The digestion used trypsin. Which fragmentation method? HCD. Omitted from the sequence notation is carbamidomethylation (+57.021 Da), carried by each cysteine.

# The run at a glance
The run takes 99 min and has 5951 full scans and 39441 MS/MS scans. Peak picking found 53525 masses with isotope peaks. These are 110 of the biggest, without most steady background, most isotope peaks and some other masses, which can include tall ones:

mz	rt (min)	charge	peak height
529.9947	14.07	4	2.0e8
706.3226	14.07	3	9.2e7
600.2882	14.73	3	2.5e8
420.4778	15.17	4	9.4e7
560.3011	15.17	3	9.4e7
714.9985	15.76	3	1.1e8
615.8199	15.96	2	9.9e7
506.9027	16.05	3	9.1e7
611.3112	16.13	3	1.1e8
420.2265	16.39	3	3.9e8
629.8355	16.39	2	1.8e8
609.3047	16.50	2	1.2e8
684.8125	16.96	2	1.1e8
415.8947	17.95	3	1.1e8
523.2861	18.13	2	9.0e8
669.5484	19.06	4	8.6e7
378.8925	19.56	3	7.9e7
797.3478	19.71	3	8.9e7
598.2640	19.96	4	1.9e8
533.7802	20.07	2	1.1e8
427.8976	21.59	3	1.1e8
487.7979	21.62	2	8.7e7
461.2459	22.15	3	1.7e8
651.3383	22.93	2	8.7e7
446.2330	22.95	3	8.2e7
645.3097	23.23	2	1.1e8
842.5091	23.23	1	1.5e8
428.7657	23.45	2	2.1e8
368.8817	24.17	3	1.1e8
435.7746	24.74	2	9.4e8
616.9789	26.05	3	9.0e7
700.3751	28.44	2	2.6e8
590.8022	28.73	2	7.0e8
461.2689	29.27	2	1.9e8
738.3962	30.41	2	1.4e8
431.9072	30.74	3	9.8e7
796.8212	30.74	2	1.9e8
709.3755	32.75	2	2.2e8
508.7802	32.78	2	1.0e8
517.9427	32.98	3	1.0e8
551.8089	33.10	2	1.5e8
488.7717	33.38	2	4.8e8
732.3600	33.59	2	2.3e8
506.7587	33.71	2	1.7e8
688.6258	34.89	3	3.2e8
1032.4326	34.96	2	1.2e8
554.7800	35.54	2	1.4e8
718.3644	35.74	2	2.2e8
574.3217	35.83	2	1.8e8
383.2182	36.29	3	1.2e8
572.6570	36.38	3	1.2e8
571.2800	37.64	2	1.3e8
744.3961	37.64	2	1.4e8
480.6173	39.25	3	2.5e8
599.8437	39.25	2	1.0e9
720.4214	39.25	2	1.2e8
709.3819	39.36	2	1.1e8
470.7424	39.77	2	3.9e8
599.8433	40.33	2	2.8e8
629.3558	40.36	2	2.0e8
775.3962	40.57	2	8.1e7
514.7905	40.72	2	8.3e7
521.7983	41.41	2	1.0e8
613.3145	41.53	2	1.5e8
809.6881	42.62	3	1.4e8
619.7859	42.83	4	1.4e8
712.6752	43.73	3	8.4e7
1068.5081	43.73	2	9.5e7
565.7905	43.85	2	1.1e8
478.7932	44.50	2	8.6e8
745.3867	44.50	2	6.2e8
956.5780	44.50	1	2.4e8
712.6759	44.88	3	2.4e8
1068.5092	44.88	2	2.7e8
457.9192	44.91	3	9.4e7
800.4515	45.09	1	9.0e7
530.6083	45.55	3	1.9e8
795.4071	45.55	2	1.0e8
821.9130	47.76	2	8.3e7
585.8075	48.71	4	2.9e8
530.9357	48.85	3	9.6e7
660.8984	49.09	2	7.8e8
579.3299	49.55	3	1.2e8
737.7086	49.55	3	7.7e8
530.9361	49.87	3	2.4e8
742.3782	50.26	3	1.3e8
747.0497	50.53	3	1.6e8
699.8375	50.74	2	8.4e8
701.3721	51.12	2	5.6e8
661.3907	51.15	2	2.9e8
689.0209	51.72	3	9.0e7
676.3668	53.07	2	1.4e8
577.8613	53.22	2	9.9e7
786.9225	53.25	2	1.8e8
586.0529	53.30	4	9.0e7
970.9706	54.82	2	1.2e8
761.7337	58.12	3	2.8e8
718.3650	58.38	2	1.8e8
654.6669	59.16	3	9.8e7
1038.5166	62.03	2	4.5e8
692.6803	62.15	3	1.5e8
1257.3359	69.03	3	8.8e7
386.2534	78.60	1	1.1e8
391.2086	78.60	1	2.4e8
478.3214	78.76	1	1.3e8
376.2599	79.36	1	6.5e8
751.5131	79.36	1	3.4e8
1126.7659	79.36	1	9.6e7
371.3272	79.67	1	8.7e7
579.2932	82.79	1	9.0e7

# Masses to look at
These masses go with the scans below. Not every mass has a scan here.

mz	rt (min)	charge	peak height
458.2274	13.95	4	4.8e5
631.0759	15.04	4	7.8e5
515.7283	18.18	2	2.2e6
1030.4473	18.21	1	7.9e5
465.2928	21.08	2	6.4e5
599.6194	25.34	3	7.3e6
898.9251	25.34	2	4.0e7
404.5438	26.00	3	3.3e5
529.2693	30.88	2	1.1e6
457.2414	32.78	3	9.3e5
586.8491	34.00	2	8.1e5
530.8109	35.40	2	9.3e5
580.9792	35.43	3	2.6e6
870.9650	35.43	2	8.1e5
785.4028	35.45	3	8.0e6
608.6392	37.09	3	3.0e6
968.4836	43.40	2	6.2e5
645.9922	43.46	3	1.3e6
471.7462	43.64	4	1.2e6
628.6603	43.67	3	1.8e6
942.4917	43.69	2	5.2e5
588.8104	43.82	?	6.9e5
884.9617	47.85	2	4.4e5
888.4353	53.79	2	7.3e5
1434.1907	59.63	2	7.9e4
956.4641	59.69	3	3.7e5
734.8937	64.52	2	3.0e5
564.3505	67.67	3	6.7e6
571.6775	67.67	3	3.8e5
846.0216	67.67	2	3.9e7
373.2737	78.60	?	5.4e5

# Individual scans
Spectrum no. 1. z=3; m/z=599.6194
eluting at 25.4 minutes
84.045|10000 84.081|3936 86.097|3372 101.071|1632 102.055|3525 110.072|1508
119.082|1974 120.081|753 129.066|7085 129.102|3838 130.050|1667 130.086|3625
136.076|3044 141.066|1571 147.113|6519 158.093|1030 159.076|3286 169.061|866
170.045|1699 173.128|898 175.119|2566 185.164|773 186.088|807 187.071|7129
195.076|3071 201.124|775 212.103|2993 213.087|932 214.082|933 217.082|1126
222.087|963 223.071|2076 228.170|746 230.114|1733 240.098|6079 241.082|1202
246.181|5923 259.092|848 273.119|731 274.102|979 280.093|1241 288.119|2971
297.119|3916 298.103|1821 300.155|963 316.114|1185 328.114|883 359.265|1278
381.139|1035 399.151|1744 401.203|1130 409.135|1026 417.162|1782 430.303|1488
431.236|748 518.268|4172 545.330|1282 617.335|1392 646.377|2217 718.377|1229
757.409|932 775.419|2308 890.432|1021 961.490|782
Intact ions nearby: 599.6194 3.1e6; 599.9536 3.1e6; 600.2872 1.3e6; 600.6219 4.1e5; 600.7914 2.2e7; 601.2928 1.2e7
Fragment annotation:
84.045	imm E-H2O
518.268	y5
102.055	imm E
136.076	imm Y
212.103	b2-H2O
175.119	y1
230.114	b2
101.071	imm Q
617.335	y6
718.377	y7
158.093	y1-NH3
890.432	y9
213.087	b2-NH3
431.236	y4
Suggested sequence: TQQGYEVTGDTVSNAAR
Estimated probability: 0.90

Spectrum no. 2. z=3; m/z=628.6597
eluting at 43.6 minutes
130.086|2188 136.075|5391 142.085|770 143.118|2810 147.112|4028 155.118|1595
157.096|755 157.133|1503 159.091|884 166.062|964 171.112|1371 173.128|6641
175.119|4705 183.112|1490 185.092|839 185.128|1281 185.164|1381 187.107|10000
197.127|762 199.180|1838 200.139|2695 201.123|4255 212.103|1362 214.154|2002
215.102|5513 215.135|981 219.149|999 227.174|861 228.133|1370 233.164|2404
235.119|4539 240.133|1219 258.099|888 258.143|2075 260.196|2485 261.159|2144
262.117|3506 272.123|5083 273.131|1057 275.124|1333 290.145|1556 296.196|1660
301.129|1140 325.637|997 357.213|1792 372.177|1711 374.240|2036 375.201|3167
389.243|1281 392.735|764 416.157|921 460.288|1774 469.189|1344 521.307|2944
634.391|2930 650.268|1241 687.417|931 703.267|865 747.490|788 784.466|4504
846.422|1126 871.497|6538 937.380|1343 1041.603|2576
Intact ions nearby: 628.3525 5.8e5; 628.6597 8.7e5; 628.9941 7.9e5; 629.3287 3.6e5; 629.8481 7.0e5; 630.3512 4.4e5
Fragment annotation:
173.128	a2
136.075	imm Y
201.123	b2
147.112	y1
375.201	LFN internal
521.307	y4
634.391	y5
260.196	y2
130.086	y1-NH3
261.159	y4^2
374.240	y3
357.213	y3-NH3
372.177	PHH internal
183.112	b2-H2O
650.268	PHHYD internal
416.157	HYD internal
Suggested sequence: LSPHHYDSEAILFNIK
Estimated probability: 0.90

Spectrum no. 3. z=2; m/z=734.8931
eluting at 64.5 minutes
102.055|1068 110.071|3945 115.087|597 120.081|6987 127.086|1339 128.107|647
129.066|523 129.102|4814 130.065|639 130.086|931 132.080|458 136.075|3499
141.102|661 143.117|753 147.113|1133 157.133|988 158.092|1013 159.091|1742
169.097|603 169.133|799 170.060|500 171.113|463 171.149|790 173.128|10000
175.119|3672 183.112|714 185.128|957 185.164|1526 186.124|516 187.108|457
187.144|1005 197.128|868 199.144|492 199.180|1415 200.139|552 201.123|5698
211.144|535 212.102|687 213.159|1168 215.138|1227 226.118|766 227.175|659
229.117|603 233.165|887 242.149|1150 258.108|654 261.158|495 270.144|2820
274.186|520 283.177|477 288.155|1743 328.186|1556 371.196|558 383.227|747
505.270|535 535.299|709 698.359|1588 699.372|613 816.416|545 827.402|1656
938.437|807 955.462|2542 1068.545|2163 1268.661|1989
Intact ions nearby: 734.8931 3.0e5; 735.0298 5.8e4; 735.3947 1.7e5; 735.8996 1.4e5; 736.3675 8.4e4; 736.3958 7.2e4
Fragment annotation:
173.128	a2
120.081	imm F
201.123	b2
175.119	y1
136.075	imm Y
270.144	b3-H2O
955.462	y7
1068.545	y8
1268.661	y10
288.155	b3
827.402	y6
698.359	y5
199.180	LL-CO internal
242.149	LQ internal
102.055	imm E
158.092	y1-NH3
938.437	y7-NH3
383.227	b4-H2O
183.112	b2-H2O
535.299	y4
227.175	LL internal
258.108	QE internal
169.097	VS-H2O internal
274.186	y2
187.108	VS internal
Suggested sequence: TVSLLQEYFNVR
Estimated probability: 0.99

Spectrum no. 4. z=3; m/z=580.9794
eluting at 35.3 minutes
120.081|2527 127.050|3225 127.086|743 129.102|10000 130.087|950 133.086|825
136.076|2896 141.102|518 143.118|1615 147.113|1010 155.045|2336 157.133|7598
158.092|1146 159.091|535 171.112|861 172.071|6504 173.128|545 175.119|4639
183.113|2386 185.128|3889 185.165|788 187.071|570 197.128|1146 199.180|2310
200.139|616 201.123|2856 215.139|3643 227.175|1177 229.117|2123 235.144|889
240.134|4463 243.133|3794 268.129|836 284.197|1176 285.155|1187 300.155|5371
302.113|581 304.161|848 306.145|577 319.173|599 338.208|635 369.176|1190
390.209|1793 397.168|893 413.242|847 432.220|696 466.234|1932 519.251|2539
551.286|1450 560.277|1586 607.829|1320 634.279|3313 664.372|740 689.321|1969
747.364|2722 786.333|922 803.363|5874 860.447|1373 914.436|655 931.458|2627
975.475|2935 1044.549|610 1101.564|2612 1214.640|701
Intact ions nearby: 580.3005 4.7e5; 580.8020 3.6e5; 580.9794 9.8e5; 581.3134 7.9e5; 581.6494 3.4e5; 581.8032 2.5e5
Fragment annotation:
172.071	b2
803.363	y6
175.119	y1
931.458	y7
1101.564	y9
155.045	b2-NH3
689.321	y5
466.234	y7^2
560.277	y4
551.286	y9^2
607.829	y10^2
285.155	b3
284.197	LLG internal
158.092	y1-NH3
786.333	y6-NH3
397.168	b4-NH3
304.161	y2
413.242	ELLG internal
268.129	b3-NH3
664.372	y11^2
1214.640	y10
432.220	y3
914.436	y7-NH3
1044.549	y8
Suggested sequence: GNLELLGLKNEQQER
Estimated probability: 0.99

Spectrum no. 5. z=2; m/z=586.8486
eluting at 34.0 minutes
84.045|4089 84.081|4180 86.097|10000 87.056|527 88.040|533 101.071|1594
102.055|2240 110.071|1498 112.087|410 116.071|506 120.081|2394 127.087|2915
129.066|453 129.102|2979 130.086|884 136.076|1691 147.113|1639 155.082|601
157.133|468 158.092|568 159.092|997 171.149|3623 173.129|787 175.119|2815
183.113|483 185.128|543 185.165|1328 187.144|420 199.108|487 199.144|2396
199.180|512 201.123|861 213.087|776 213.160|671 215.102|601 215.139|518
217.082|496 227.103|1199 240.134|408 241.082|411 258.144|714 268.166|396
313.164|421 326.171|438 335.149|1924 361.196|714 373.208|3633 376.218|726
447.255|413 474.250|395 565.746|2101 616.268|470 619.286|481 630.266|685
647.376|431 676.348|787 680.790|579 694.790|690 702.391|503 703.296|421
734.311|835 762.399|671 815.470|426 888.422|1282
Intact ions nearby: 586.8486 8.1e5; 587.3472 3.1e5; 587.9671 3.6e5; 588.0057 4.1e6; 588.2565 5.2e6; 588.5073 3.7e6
Fragment annotation:
86.097	imm L/I
84.081	imm K-NH3
84.045	imm Q-NH3
373.208	SLAT internal
171.149	a2
129.102	y1-H2O
199.144	b2
147.113	y1
101.071	imm Q
130.086	y1-NH3
376.218	y3
258.144	y2-NH3
762.399	y7
88.040	imm D
647.376	y6
447.255	y4
Suggested sequence: VVLVDSLATQK
Estimated probability: 0.99

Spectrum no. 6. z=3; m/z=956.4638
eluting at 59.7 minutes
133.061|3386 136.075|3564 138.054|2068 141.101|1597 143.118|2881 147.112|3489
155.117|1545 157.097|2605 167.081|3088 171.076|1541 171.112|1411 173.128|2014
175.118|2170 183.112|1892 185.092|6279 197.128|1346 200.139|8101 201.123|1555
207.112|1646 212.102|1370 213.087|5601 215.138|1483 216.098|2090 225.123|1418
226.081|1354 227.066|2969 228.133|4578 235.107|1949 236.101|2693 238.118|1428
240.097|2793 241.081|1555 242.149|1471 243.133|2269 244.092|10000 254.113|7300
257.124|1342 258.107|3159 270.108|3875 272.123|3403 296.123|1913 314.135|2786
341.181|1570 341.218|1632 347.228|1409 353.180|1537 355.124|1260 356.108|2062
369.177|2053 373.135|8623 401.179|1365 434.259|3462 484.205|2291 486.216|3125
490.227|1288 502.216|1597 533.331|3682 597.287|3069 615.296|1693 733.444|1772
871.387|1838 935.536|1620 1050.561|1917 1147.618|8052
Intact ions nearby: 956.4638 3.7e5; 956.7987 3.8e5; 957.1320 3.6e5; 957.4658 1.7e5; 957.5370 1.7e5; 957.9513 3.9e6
Fragment annotation:
244.092	b2
373.135	b3
1147.618	y11
254.113	SPS-H2O internal
533.331	y5
147.112	y1
434.259	y4
272.123	SPS internal
486.216	b4
227.066	b2-NH3
314.135	PDT internal
216.098	a2
356.108	b3-NH3
1050.561	y10
296.123	PDT-H2O internal
871.387	b7
733.444	y7
615.296	PDTTSI internal
935.536	y9
502.216	PDTTS internal
347.228	y3
226.081	b2-H2O
490.227	PSSFA internal
355.124	b3-H2O
Suggested sequence: DQELQQEATTSPSSFAPDTTSIVSSIK
Estimated probability: 0.90

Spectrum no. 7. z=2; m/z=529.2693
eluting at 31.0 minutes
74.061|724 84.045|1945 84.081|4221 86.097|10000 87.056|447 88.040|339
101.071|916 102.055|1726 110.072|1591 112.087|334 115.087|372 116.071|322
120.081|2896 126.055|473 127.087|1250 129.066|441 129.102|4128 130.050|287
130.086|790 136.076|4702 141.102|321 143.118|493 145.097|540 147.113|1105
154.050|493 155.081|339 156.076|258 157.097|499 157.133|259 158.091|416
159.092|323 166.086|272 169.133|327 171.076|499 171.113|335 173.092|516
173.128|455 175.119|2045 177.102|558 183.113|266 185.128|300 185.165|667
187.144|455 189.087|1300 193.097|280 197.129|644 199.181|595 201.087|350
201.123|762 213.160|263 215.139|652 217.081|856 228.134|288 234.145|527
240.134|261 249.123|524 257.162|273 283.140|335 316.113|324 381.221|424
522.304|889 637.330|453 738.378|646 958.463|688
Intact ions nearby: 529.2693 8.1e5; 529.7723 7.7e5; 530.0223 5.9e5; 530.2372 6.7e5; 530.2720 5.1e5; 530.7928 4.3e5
Fragment annotation:
136.076	imm Y
129.102	a2
120.081	imm F
175.119	y1
522.304	y4
74.061	imm T
958.463	y8
738.378	y6
157.097	b2
637.330	y5
158.091	y1-NH3
88.040	imm D
112.087	imm R-NH3
257.162	y2-NH3
Suggested sequence: VGYTDTFVR
Estimated probability: 0.99

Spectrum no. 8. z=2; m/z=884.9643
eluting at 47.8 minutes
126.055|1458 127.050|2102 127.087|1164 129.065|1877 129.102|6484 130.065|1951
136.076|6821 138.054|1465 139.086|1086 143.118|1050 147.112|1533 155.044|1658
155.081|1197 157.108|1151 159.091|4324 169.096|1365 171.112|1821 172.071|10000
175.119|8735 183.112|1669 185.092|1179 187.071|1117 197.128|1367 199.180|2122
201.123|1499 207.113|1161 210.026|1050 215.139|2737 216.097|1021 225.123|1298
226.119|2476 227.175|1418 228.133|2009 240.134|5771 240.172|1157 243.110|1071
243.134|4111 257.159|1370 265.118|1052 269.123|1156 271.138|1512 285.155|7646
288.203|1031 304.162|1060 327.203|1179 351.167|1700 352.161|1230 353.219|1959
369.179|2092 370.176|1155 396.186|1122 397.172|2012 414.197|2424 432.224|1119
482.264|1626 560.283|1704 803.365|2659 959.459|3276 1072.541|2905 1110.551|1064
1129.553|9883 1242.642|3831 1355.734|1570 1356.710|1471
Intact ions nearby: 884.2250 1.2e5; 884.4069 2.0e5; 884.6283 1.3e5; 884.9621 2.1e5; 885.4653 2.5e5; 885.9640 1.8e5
Relative to scan 4, this peptide measures about 28.00 Da heavier. Recurring here: that scan's b2, b3, y1, y2, y3, y4 and y6. Moved by the same mass: scan 4's y7 to 959.459, y8 to 1072.541, y9 to 1129.553, y10 to 1242.642.
Fragment annotation:
172.071	b2
1129.553	y9
175.119	y1
285.155	b3
243.134	LE internal
1242.642	y10
959.459	y7
1072.541	y8
215.139	LE-CO internal
803.365	y6
414.197	b4
199.180	LL-CO internal
397.172	b4-NH3
228.133	NL internal
171.112	LG internal
560.283	y4
155.044	b2-NH3
1355.734	y11
271.138	K(fo)N internal
227.175	LL internal
257.159	a3
225.123	LE-H2O internal
327.203	GLK(fo) internal
157.108	y1-H2O
396.186	b4-H2O
432.224	y3
304.162	y2
143.118	LG-CO internal
Suggested sequence: GNLELLGLK(fo)NEQQER
Estimated probability: 0.90

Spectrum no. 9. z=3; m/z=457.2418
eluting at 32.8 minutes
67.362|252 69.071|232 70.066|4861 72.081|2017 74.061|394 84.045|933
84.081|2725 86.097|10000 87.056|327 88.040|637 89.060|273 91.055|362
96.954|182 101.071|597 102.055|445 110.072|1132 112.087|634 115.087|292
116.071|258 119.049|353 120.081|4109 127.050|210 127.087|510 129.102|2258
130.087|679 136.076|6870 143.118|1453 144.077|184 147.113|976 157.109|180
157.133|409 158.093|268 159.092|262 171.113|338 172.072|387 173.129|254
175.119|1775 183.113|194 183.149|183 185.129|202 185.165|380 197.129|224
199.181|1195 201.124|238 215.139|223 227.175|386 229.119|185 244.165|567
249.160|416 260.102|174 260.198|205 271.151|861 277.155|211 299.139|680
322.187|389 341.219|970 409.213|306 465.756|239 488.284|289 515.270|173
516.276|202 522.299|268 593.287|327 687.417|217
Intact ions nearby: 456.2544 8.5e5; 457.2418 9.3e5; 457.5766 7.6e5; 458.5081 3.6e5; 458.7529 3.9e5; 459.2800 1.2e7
Fragment annotation:
86.097	imm L/I
136.076	imm Y
72.081	imm V
175.119	y1
84.045	imm E-H2O
299.139	a2
112.087	imm R-NH3
102.055	imm E
409.213	y6^2
158.093	y1-NH3
522.299	y8^2
465.756	y7^2
157.109	y1-H2O
Suggested sequence: YYLIVEEERR
Estimated probability: 0.90

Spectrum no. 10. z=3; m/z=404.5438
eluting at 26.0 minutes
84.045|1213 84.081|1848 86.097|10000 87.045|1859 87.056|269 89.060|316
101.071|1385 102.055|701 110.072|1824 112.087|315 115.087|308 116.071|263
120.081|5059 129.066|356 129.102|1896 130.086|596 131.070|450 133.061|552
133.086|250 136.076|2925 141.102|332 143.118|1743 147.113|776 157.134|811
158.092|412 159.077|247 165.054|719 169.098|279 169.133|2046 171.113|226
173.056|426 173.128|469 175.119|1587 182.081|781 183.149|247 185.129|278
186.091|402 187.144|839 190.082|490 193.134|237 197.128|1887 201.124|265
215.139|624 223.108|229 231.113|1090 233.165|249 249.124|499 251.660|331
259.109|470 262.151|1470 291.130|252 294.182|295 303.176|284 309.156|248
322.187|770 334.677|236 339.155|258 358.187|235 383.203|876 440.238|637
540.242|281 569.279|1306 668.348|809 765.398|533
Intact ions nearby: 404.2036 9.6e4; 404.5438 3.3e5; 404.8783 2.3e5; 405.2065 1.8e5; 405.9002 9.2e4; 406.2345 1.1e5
Fragment annotation:
86.097	imm L/I
120.081	imm F
169.133	PV-CO internal
197.128	PV internal
110.072	imm H
143.118	GI-CO internal
175.119	y1
101.071	imm Q
569.279	y4
84.045	imm E-H2O
383.203	y6^2
668.348	y5
102.055	a1
440.238	y3
765.398	y6
249.124	a2
259.109	b2-H2O
158.092	y1-NH3
112.087	imm R-NH3
303.176	y2
334.677	y5^2
171.113	GI internal
Suggested sequence: EFGIPVEHQR
Estimated probability: 0.99

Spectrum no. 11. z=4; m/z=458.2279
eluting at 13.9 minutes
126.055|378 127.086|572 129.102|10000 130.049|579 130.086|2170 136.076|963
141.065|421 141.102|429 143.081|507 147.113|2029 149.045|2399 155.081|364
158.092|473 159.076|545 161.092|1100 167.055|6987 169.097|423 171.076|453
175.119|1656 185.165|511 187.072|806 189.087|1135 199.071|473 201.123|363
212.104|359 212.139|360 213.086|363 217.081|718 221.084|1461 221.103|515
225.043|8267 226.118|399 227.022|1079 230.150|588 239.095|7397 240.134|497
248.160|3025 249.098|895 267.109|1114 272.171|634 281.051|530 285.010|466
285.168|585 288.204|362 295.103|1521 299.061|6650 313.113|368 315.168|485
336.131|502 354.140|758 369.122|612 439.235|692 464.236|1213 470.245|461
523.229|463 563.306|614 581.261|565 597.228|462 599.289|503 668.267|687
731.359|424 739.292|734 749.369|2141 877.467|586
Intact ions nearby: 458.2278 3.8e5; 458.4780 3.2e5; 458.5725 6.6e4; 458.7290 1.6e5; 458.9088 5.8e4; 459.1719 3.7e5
Fragment annotation:
129.102	y1-H2O
248.160	y2
130.086	y1-NH3
749.369	y7
147.113	y1
464.236	y4
189.087	b2
161.092	a2
439.235	y8^2
563.306	y5
230.150	y2-H2O
877.467	y8
171.076	b2-H2O
731.359	y7-H2O
Suggested sequence: TSEHENAALKGEVSETK
Estimated probability: 0.90

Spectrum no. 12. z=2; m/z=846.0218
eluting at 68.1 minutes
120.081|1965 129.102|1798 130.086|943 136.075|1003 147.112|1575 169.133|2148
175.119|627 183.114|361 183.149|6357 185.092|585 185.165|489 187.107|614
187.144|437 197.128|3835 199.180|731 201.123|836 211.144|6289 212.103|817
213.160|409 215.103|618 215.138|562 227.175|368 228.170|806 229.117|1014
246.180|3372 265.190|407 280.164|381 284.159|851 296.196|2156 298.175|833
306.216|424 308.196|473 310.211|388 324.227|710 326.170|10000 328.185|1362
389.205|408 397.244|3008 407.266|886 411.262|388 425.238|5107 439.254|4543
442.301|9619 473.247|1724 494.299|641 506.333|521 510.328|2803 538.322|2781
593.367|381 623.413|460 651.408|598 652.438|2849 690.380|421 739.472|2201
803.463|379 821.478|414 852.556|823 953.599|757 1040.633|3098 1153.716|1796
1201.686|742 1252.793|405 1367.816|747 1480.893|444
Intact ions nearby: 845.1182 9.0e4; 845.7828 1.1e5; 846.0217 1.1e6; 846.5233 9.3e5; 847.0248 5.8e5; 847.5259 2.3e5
Fragment annotation:
326.170	PLD internal
442.301	y4
183.149	a2
211.144	b2
425.238	PLDV internal
439.254	b4
197.128	PV internal
246.180	y2
1040.633	y10
652.438	y6
510.328	a5
538.322	b5
739.472	y7
296.196	PVV internal
169.133	PV-CO internal
129.102	y1-H2O
1153.716	y11
147.112	y1
328.185	LDV internal
229.117	LD internal
130.086	y1-NH3
407.266	PLPV internal
201.123	IS internal
298.175	LSP internal
852.556	y8
228.170	y2-H2O
953.599	y9
1367.816	y13
324.227	b3
215.103	DV internal
187.107	DV-CO internal
651.408	b6
185.092	SP internal
215.138	TL internal
506.333	PLPVV internal
185.165	VI-CO internal
308.196	PLP internal
623.413	a6
1480.893	y14
187.144	TL-CO internal
306.216	b3-H2O
821.478	b8-H2O
213.160	VI internal
389.205	STLS internal
1252.793	y12
310.211	LPV internal
411.262	a4
280.164	LSP-H2O internal
183.114	IS-H2O internal
Suggested sequence: LPLDVISTLSPLPVVK
Estimated probability: 0.50
Could also be: LPLDVISTISPLPVVK 0.50
Leucine and isoleucine cannot be told apart here.

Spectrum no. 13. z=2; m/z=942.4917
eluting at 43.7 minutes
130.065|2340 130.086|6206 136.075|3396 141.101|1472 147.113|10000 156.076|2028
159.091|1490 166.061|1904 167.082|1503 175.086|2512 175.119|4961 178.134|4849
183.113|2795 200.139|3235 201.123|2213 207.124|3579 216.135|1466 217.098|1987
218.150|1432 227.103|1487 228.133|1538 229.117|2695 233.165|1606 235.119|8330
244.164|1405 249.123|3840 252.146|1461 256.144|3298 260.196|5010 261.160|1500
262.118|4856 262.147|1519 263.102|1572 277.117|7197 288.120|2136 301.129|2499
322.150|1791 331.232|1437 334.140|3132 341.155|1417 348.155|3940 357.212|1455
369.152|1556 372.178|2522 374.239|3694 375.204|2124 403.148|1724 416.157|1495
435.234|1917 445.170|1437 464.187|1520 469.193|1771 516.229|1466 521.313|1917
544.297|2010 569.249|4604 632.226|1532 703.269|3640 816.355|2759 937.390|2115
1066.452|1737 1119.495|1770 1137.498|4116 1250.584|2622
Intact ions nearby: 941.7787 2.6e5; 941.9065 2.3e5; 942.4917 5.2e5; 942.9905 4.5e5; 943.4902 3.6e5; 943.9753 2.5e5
The same neutral mass as scan 2, at another charge and at about the same time. Shared peaks include scan 2's b2, y1, y2, y3 and y4.
Fragment annotation:
147.113	y1
130.086	y1-NH3
260.196	y2
569.249	b10^2
1137.498	b10
374.239	y3
136.075	imm Y
183.113	b2-H2O
1250.584	b11
372.178	PHH internal
201.123	b2
288.120	SEA internal
375.204	LFN internal
435.234	b4
521.313	y4
322.150	SPH internal
1119.495	b10-H2O
1066.452	b9
403.148	DSEA internal
416.157	HYD internal
357.212	y3-NH3
Suggested sequence: LSPHHYDSEAILFNIK
Estimated probability: 0.90

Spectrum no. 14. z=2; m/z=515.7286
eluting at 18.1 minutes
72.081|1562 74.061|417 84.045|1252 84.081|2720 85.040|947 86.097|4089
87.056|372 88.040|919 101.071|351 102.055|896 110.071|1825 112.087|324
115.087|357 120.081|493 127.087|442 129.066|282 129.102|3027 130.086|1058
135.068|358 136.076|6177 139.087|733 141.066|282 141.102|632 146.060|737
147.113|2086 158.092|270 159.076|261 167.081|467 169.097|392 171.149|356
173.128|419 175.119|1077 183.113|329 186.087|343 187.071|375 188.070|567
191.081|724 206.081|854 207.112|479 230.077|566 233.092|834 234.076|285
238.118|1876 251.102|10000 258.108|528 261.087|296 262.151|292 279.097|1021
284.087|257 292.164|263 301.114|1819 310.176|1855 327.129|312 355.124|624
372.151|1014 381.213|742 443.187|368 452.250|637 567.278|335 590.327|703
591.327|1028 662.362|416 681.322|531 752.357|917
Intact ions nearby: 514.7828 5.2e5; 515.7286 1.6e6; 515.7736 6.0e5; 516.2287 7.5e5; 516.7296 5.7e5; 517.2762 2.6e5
Fragment annotation:
251.102	a2
136.076	imm Y
129.102	y1-H2O
84.081	imm K-NH3
147.113	y1
310.176	y2
301.114	AND internal
130.086	y1-NH3
279.097	b2
372.151	ANDA internal
88.040	a1
752.357	y7
381.213	y3
452.250	y4
681.322	y6
258.108	DAA internal
87.056	imm N
567.278	y5
261.087	b2-H2O
292.164	y2-H2O
Suggested sequence: DYANDAAYK
Estimated probability: 0.99

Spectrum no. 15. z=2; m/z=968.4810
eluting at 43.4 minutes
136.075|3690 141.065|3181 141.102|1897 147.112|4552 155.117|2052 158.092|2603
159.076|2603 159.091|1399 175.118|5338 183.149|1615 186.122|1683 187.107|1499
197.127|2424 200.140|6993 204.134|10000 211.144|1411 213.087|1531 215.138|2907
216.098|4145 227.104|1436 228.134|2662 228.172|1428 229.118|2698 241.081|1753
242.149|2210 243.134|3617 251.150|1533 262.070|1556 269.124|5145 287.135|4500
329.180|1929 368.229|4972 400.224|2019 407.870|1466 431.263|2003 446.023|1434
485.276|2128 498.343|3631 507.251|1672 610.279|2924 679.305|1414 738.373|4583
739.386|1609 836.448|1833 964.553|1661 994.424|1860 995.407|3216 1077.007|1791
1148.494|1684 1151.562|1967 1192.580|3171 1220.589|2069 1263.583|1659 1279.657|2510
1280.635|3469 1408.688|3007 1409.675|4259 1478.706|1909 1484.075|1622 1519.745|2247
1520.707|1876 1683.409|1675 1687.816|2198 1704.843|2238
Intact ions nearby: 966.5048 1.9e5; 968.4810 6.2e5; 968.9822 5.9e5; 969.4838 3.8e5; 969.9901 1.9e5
Fragment annotation:
204.134	y2
269.124	b3-H2O
147.112	y1
287.135	b3
216.098	TGG internal
141.065	b2-H2O
1192.580	a11
1408.688	y14
228.134	GGI internal
159.076	b2
1519.745	y15-NH3
1220.589	b11
400.224	b4
431.263	y5
329.180	SQL internal
994.424	b9
186.122	y2-H2O
187.107	y2-NH3
679.305	b6
Suggested sequence: ASQLQEGEEILPSTGGIGK with a sodium ion in place of a proton (+21.982 Da) (unlocalised)
Estimated probability: 0.90

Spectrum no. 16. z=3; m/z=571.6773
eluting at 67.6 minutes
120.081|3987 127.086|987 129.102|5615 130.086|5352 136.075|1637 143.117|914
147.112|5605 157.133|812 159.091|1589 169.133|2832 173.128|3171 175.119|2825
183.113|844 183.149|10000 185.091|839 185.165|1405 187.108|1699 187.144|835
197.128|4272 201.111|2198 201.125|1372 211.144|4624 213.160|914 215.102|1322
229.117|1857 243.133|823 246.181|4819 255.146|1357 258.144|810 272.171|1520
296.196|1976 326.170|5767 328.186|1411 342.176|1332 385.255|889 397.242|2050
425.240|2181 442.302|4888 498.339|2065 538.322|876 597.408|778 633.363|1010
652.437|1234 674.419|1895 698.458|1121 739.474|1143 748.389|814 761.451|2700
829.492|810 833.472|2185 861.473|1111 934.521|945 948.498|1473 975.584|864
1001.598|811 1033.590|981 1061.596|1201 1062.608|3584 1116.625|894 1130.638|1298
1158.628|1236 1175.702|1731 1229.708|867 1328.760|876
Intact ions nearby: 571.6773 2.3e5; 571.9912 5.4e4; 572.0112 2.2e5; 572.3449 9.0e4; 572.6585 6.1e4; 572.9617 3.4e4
Fragment annotation: none
Suggested sequence: none found

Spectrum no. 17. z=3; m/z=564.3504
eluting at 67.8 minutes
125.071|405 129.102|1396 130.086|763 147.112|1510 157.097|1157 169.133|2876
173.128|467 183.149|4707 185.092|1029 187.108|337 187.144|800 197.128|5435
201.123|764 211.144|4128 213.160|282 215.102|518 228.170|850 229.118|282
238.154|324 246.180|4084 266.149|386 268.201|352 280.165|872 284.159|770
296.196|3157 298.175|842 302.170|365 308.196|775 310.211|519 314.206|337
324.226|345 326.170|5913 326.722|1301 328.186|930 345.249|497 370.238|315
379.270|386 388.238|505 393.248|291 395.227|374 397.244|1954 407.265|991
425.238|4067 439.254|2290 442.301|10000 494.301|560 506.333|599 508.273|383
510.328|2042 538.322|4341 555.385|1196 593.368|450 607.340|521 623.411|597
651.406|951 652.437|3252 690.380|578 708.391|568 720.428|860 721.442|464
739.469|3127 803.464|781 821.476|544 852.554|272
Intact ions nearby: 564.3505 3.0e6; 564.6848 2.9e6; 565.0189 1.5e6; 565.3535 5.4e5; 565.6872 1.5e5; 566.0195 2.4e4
Fragment annotation:
442.301	y4
326.170	PLD internal
197.128	PV internal
183.149	a2
538.322	b5
211.144	b2
246.180	y2
425.238	PLDV internal
652.437	y6
296.196	PVV internal
739.469	y7
169.133	PV-CO internal
439.254	b4
510.328	a5
147.112	y1
129.102	y1-H2O
326.722	y6^2
555.385	y5
157.097	SP-CO internal
185.092	SP internal
407.265	PLPV internal
651.406	b6
328.186	LDV internal
280.165	LSP-H2O internal
720.428	b7-H2O
228.170	y2-H2O
298.175	LSP internal
308.196	PLP internal
284.159	IST-H2O internal
201.123	IS internal
130.086	y1-NH3
506.333	PLPVV internal
623.411	a6
494.301	y14^3
821.476	b8-H2O
310.211	LPV internal
215.102	DV internal
345.249	y3
173.128	y3^2
395.227	SPLP internal
302.170	IST internal
324.226	b3
187.108	DV-CO internal
370.238	y7^2
213.160	VI internal
229.118	LD internal
852.554	y8
Suggested sequence: LPLDVISTLSPLPVVK
Estimated probability: 0.50
Could also be: LPLDVISTISPLPVVK 0.50
Leucine and isoleucine cannot be told apart here.

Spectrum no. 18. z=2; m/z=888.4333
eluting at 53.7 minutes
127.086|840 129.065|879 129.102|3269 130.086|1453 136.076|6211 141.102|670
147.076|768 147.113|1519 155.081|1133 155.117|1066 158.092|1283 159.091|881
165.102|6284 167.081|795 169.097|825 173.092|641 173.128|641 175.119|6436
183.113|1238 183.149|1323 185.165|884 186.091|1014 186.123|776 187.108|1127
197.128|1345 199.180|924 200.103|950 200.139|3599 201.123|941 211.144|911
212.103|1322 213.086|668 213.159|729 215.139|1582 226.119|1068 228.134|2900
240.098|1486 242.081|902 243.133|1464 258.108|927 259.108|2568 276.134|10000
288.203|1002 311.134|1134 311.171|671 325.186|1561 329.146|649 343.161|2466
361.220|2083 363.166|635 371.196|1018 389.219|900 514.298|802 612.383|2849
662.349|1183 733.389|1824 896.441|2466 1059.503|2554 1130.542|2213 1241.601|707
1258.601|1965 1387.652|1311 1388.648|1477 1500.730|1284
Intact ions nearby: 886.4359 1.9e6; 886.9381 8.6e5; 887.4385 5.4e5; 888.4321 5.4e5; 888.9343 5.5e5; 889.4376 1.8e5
Fragment annotation:
276.134	b2
175.119	y1
136.076	imm Y
259.108	b2-NH3
1059.503	y9
896.441	y8
1130.542	y10
361.220	y3
1258.601	y11
733.389	y7
215.139	LE-CO internal
240.098	EQ-H2O internal
1388.648	y12+i
243.133	LE internal
1387.652	y12
1500.730	y13
158.092	y1-NH3
662.349	y6
311.134	EQA-H2O internal
155.081	AT-H2O internal
187.108	SV internal
200.103	QA internal
258.108	EQ internal
389.219	b3
169.097	SV-H2O internal
1241.601	y11-NH3
329.146	EQA internal
173.092	AT internal
363.166	QAY internal
Suggested sequence: FQLEQAYYATAESVR
Estimated probability: 0.99

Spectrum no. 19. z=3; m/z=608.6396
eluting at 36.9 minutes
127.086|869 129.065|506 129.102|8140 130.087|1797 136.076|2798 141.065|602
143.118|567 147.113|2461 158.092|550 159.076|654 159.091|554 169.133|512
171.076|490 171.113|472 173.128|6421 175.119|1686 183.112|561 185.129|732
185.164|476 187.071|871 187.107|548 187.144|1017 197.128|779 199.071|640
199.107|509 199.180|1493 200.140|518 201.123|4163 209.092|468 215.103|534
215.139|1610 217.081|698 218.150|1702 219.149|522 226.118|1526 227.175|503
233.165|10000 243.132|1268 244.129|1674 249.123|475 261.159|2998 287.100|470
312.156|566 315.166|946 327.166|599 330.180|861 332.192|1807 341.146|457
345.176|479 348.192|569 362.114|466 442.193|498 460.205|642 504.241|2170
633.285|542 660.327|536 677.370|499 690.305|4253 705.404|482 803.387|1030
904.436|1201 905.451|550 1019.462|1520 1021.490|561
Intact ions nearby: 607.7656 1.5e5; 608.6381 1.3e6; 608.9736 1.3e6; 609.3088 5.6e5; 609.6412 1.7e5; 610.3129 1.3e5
Fragment annotation:
233.165	a2
129.102	y1-H2O
690.305	y7
201.123	y2-NH3
261.159	b2
147.113	y1
504.241	y5
332.192	y3
130.087	y1-NH3
218.150	y2
244.129	DK internal
215.139	LT internal
1019.462	y10
904.436	y9
803.387	y8
187.144	LT-CO internal
315.166	y3-NH3
187.071	GE internal
330.180	b3-H2O
197.128	LT-H2O internal
217.081	TD internal
159.076	GE-CO internal
460.205	TDKD internal
199.071	TD-H2O internal
327.166	TDK-H2O internal
348.192	b3
143.118	LG-CO internal
633.285	y6
200.140	y2-H2O
345.176	TDK internal
171.113	LG internal
287.100	GDN internal
Suggested sequence: FLSLTDKDTLGEGDNAK
Estimated probability: 0.99

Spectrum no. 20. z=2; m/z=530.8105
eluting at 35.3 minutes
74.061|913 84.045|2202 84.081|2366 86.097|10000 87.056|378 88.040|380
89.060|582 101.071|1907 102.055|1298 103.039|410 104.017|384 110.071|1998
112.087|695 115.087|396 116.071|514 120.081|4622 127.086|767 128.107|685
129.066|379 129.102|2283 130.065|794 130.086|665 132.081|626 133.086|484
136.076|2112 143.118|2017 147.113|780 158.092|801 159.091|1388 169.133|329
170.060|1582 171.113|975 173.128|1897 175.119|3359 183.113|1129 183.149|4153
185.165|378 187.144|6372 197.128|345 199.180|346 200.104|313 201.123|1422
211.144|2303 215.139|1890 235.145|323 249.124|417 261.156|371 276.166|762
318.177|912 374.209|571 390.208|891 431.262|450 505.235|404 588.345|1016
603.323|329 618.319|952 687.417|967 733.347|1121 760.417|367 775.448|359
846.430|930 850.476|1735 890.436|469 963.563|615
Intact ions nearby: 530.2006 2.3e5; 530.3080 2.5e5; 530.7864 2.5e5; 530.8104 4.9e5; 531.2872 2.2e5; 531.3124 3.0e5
Fragment annotation:
86.097	imm L/I
183.149	a2
175.119	y1
211.144	b2
84.045	imm Q-NH3
136.076	imm Y
101.071	imm Q
850.476	y7
588.345	y5
74.061	imm T
158.092	y1-NH3
112.087	imm R-NH3
963.563	y8
374.209	b3
Suggested sequence: PLYVTLAQR
Estimated probability: 0.99

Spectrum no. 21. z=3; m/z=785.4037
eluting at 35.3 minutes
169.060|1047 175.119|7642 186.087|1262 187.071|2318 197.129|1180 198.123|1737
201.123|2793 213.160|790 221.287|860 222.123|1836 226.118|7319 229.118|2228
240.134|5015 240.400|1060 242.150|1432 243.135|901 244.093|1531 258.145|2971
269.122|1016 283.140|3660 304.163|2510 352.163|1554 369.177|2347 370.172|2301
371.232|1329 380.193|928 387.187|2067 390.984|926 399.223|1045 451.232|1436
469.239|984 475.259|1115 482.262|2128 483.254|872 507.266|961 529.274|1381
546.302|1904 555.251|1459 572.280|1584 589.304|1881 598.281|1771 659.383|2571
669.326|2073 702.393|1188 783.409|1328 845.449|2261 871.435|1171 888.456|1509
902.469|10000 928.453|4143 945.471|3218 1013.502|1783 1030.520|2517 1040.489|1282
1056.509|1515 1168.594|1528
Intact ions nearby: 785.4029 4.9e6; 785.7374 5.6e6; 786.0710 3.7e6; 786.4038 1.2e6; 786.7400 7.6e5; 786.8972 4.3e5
Fragment annotation:
175.119	y1
240.134	b2-H2O
928.453	y8-NH3
283.140	PQG internal
945.471	y8
258.145	b2
304.163	y2
369.177	b3-H2O
370.172	PQGS internal
482.262	b4-H2O
387.187	b3
589.304	y4
598.281	PQGSVE internal
572.280	y4-NH3
244.093	GGE internal
1168.594	b11
1056.509	y9-NH3
888.456	y7
371.232	KEL internal
702.393	y5
871.435	y7-NH3
475.259	y3
469.239	PQGSV internal
483.254	b4-NH3
Suggested sequence: EKELPQGSVEALQGGEINK(carb)ER
Estimated probability: 0.65

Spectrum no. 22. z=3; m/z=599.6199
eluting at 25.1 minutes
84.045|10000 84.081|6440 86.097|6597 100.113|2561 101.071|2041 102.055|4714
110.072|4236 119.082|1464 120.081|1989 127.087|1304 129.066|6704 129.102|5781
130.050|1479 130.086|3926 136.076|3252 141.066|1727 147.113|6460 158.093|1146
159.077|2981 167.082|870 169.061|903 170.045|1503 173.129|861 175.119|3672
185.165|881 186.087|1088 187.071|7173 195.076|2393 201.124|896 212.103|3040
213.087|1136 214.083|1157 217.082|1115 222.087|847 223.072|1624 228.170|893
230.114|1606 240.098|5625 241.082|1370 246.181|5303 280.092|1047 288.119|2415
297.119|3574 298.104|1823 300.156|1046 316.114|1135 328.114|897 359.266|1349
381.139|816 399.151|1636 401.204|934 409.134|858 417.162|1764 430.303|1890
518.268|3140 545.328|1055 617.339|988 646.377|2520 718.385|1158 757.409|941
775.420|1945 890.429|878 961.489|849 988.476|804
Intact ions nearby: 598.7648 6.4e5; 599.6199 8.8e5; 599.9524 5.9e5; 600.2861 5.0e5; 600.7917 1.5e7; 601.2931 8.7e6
The same precursor as scan 1 and at about the same time. The peaks in common include scan 1's b2, y1, y5, y6, y7 and y9.
Fragment annotation:
84.045	imm E-H2O
102.055	imm E
175.119	y1
136.076	imm Y
518.268	y5
212.103	b2-H2O
101.071	imm Q
230.114	b2
718.385	y7
158.093	y1-NH3
213.087	b2-NH3
617.339	y6
890.429	y9
Suggested sequence: TQQGYEVTGDTVSNAAR
Estimated probability: 0.90

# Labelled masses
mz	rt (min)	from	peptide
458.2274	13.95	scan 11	TSEHENAALKGEVSETK
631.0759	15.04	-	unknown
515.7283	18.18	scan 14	DYANDAAYK
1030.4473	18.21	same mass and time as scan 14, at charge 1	DYANDAAYK
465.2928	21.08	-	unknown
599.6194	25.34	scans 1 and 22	TQQGYEVTGDTVSNAAR
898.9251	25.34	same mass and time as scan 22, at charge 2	TQQGYEVTGDTVSNAAR
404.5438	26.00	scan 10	EFGIPVEHQR
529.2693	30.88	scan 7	VGYTDTFVR
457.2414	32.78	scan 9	YYLIVEEERR
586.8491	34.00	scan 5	VVLVDSLATQK
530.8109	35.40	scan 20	PLYVTLAQR
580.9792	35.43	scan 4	GNLELLGLKNEQQER
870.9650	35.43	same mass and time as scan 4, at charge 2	GNLELLGLKNEQQER
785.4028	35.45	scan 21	EKELPQGSVEALQGGEINK(carb)ER (uncertain)
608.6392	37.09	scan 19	FLSLTDKDTLGEGDNAK
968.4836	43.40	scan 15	ASQLQEGEEILPSTGGIGK with a sodium ion in place of a proton (+21.982 Da) (unlocalised)
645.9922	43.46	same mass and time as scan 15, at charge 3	ASQLQEGEEILPSTGGIGK plus a sodium ion in place of a proton (+21.982 Da), site not determined
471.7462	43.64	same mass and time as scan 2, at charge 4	LSPHHYDSEAILFNIK
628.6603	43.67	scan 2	LSPHHYDSEAILFNIK
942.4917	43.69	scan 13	LSPHHYDSEAILFNIK
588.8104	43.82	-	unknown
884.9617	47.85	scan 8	GNLELLGLK(fo)NEQQER
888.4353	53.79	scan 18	FQLEQAYYATAESVR
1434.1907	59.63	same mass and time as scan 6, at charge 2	DQELQQEATTSPSSFAPDTTSIVSSIK
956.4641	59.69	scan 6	DQELQQEATTSPSSFAPDTTSIVSSIK
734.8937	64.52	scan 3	TVSLLQEYFNVR
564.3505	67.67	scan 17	LPLDVISTLSPLPVVK (I or L uncertain)
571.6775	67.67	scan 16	unknown
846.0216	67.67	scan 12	LPLDVISTLSPLPVVK (I or L uncertain)
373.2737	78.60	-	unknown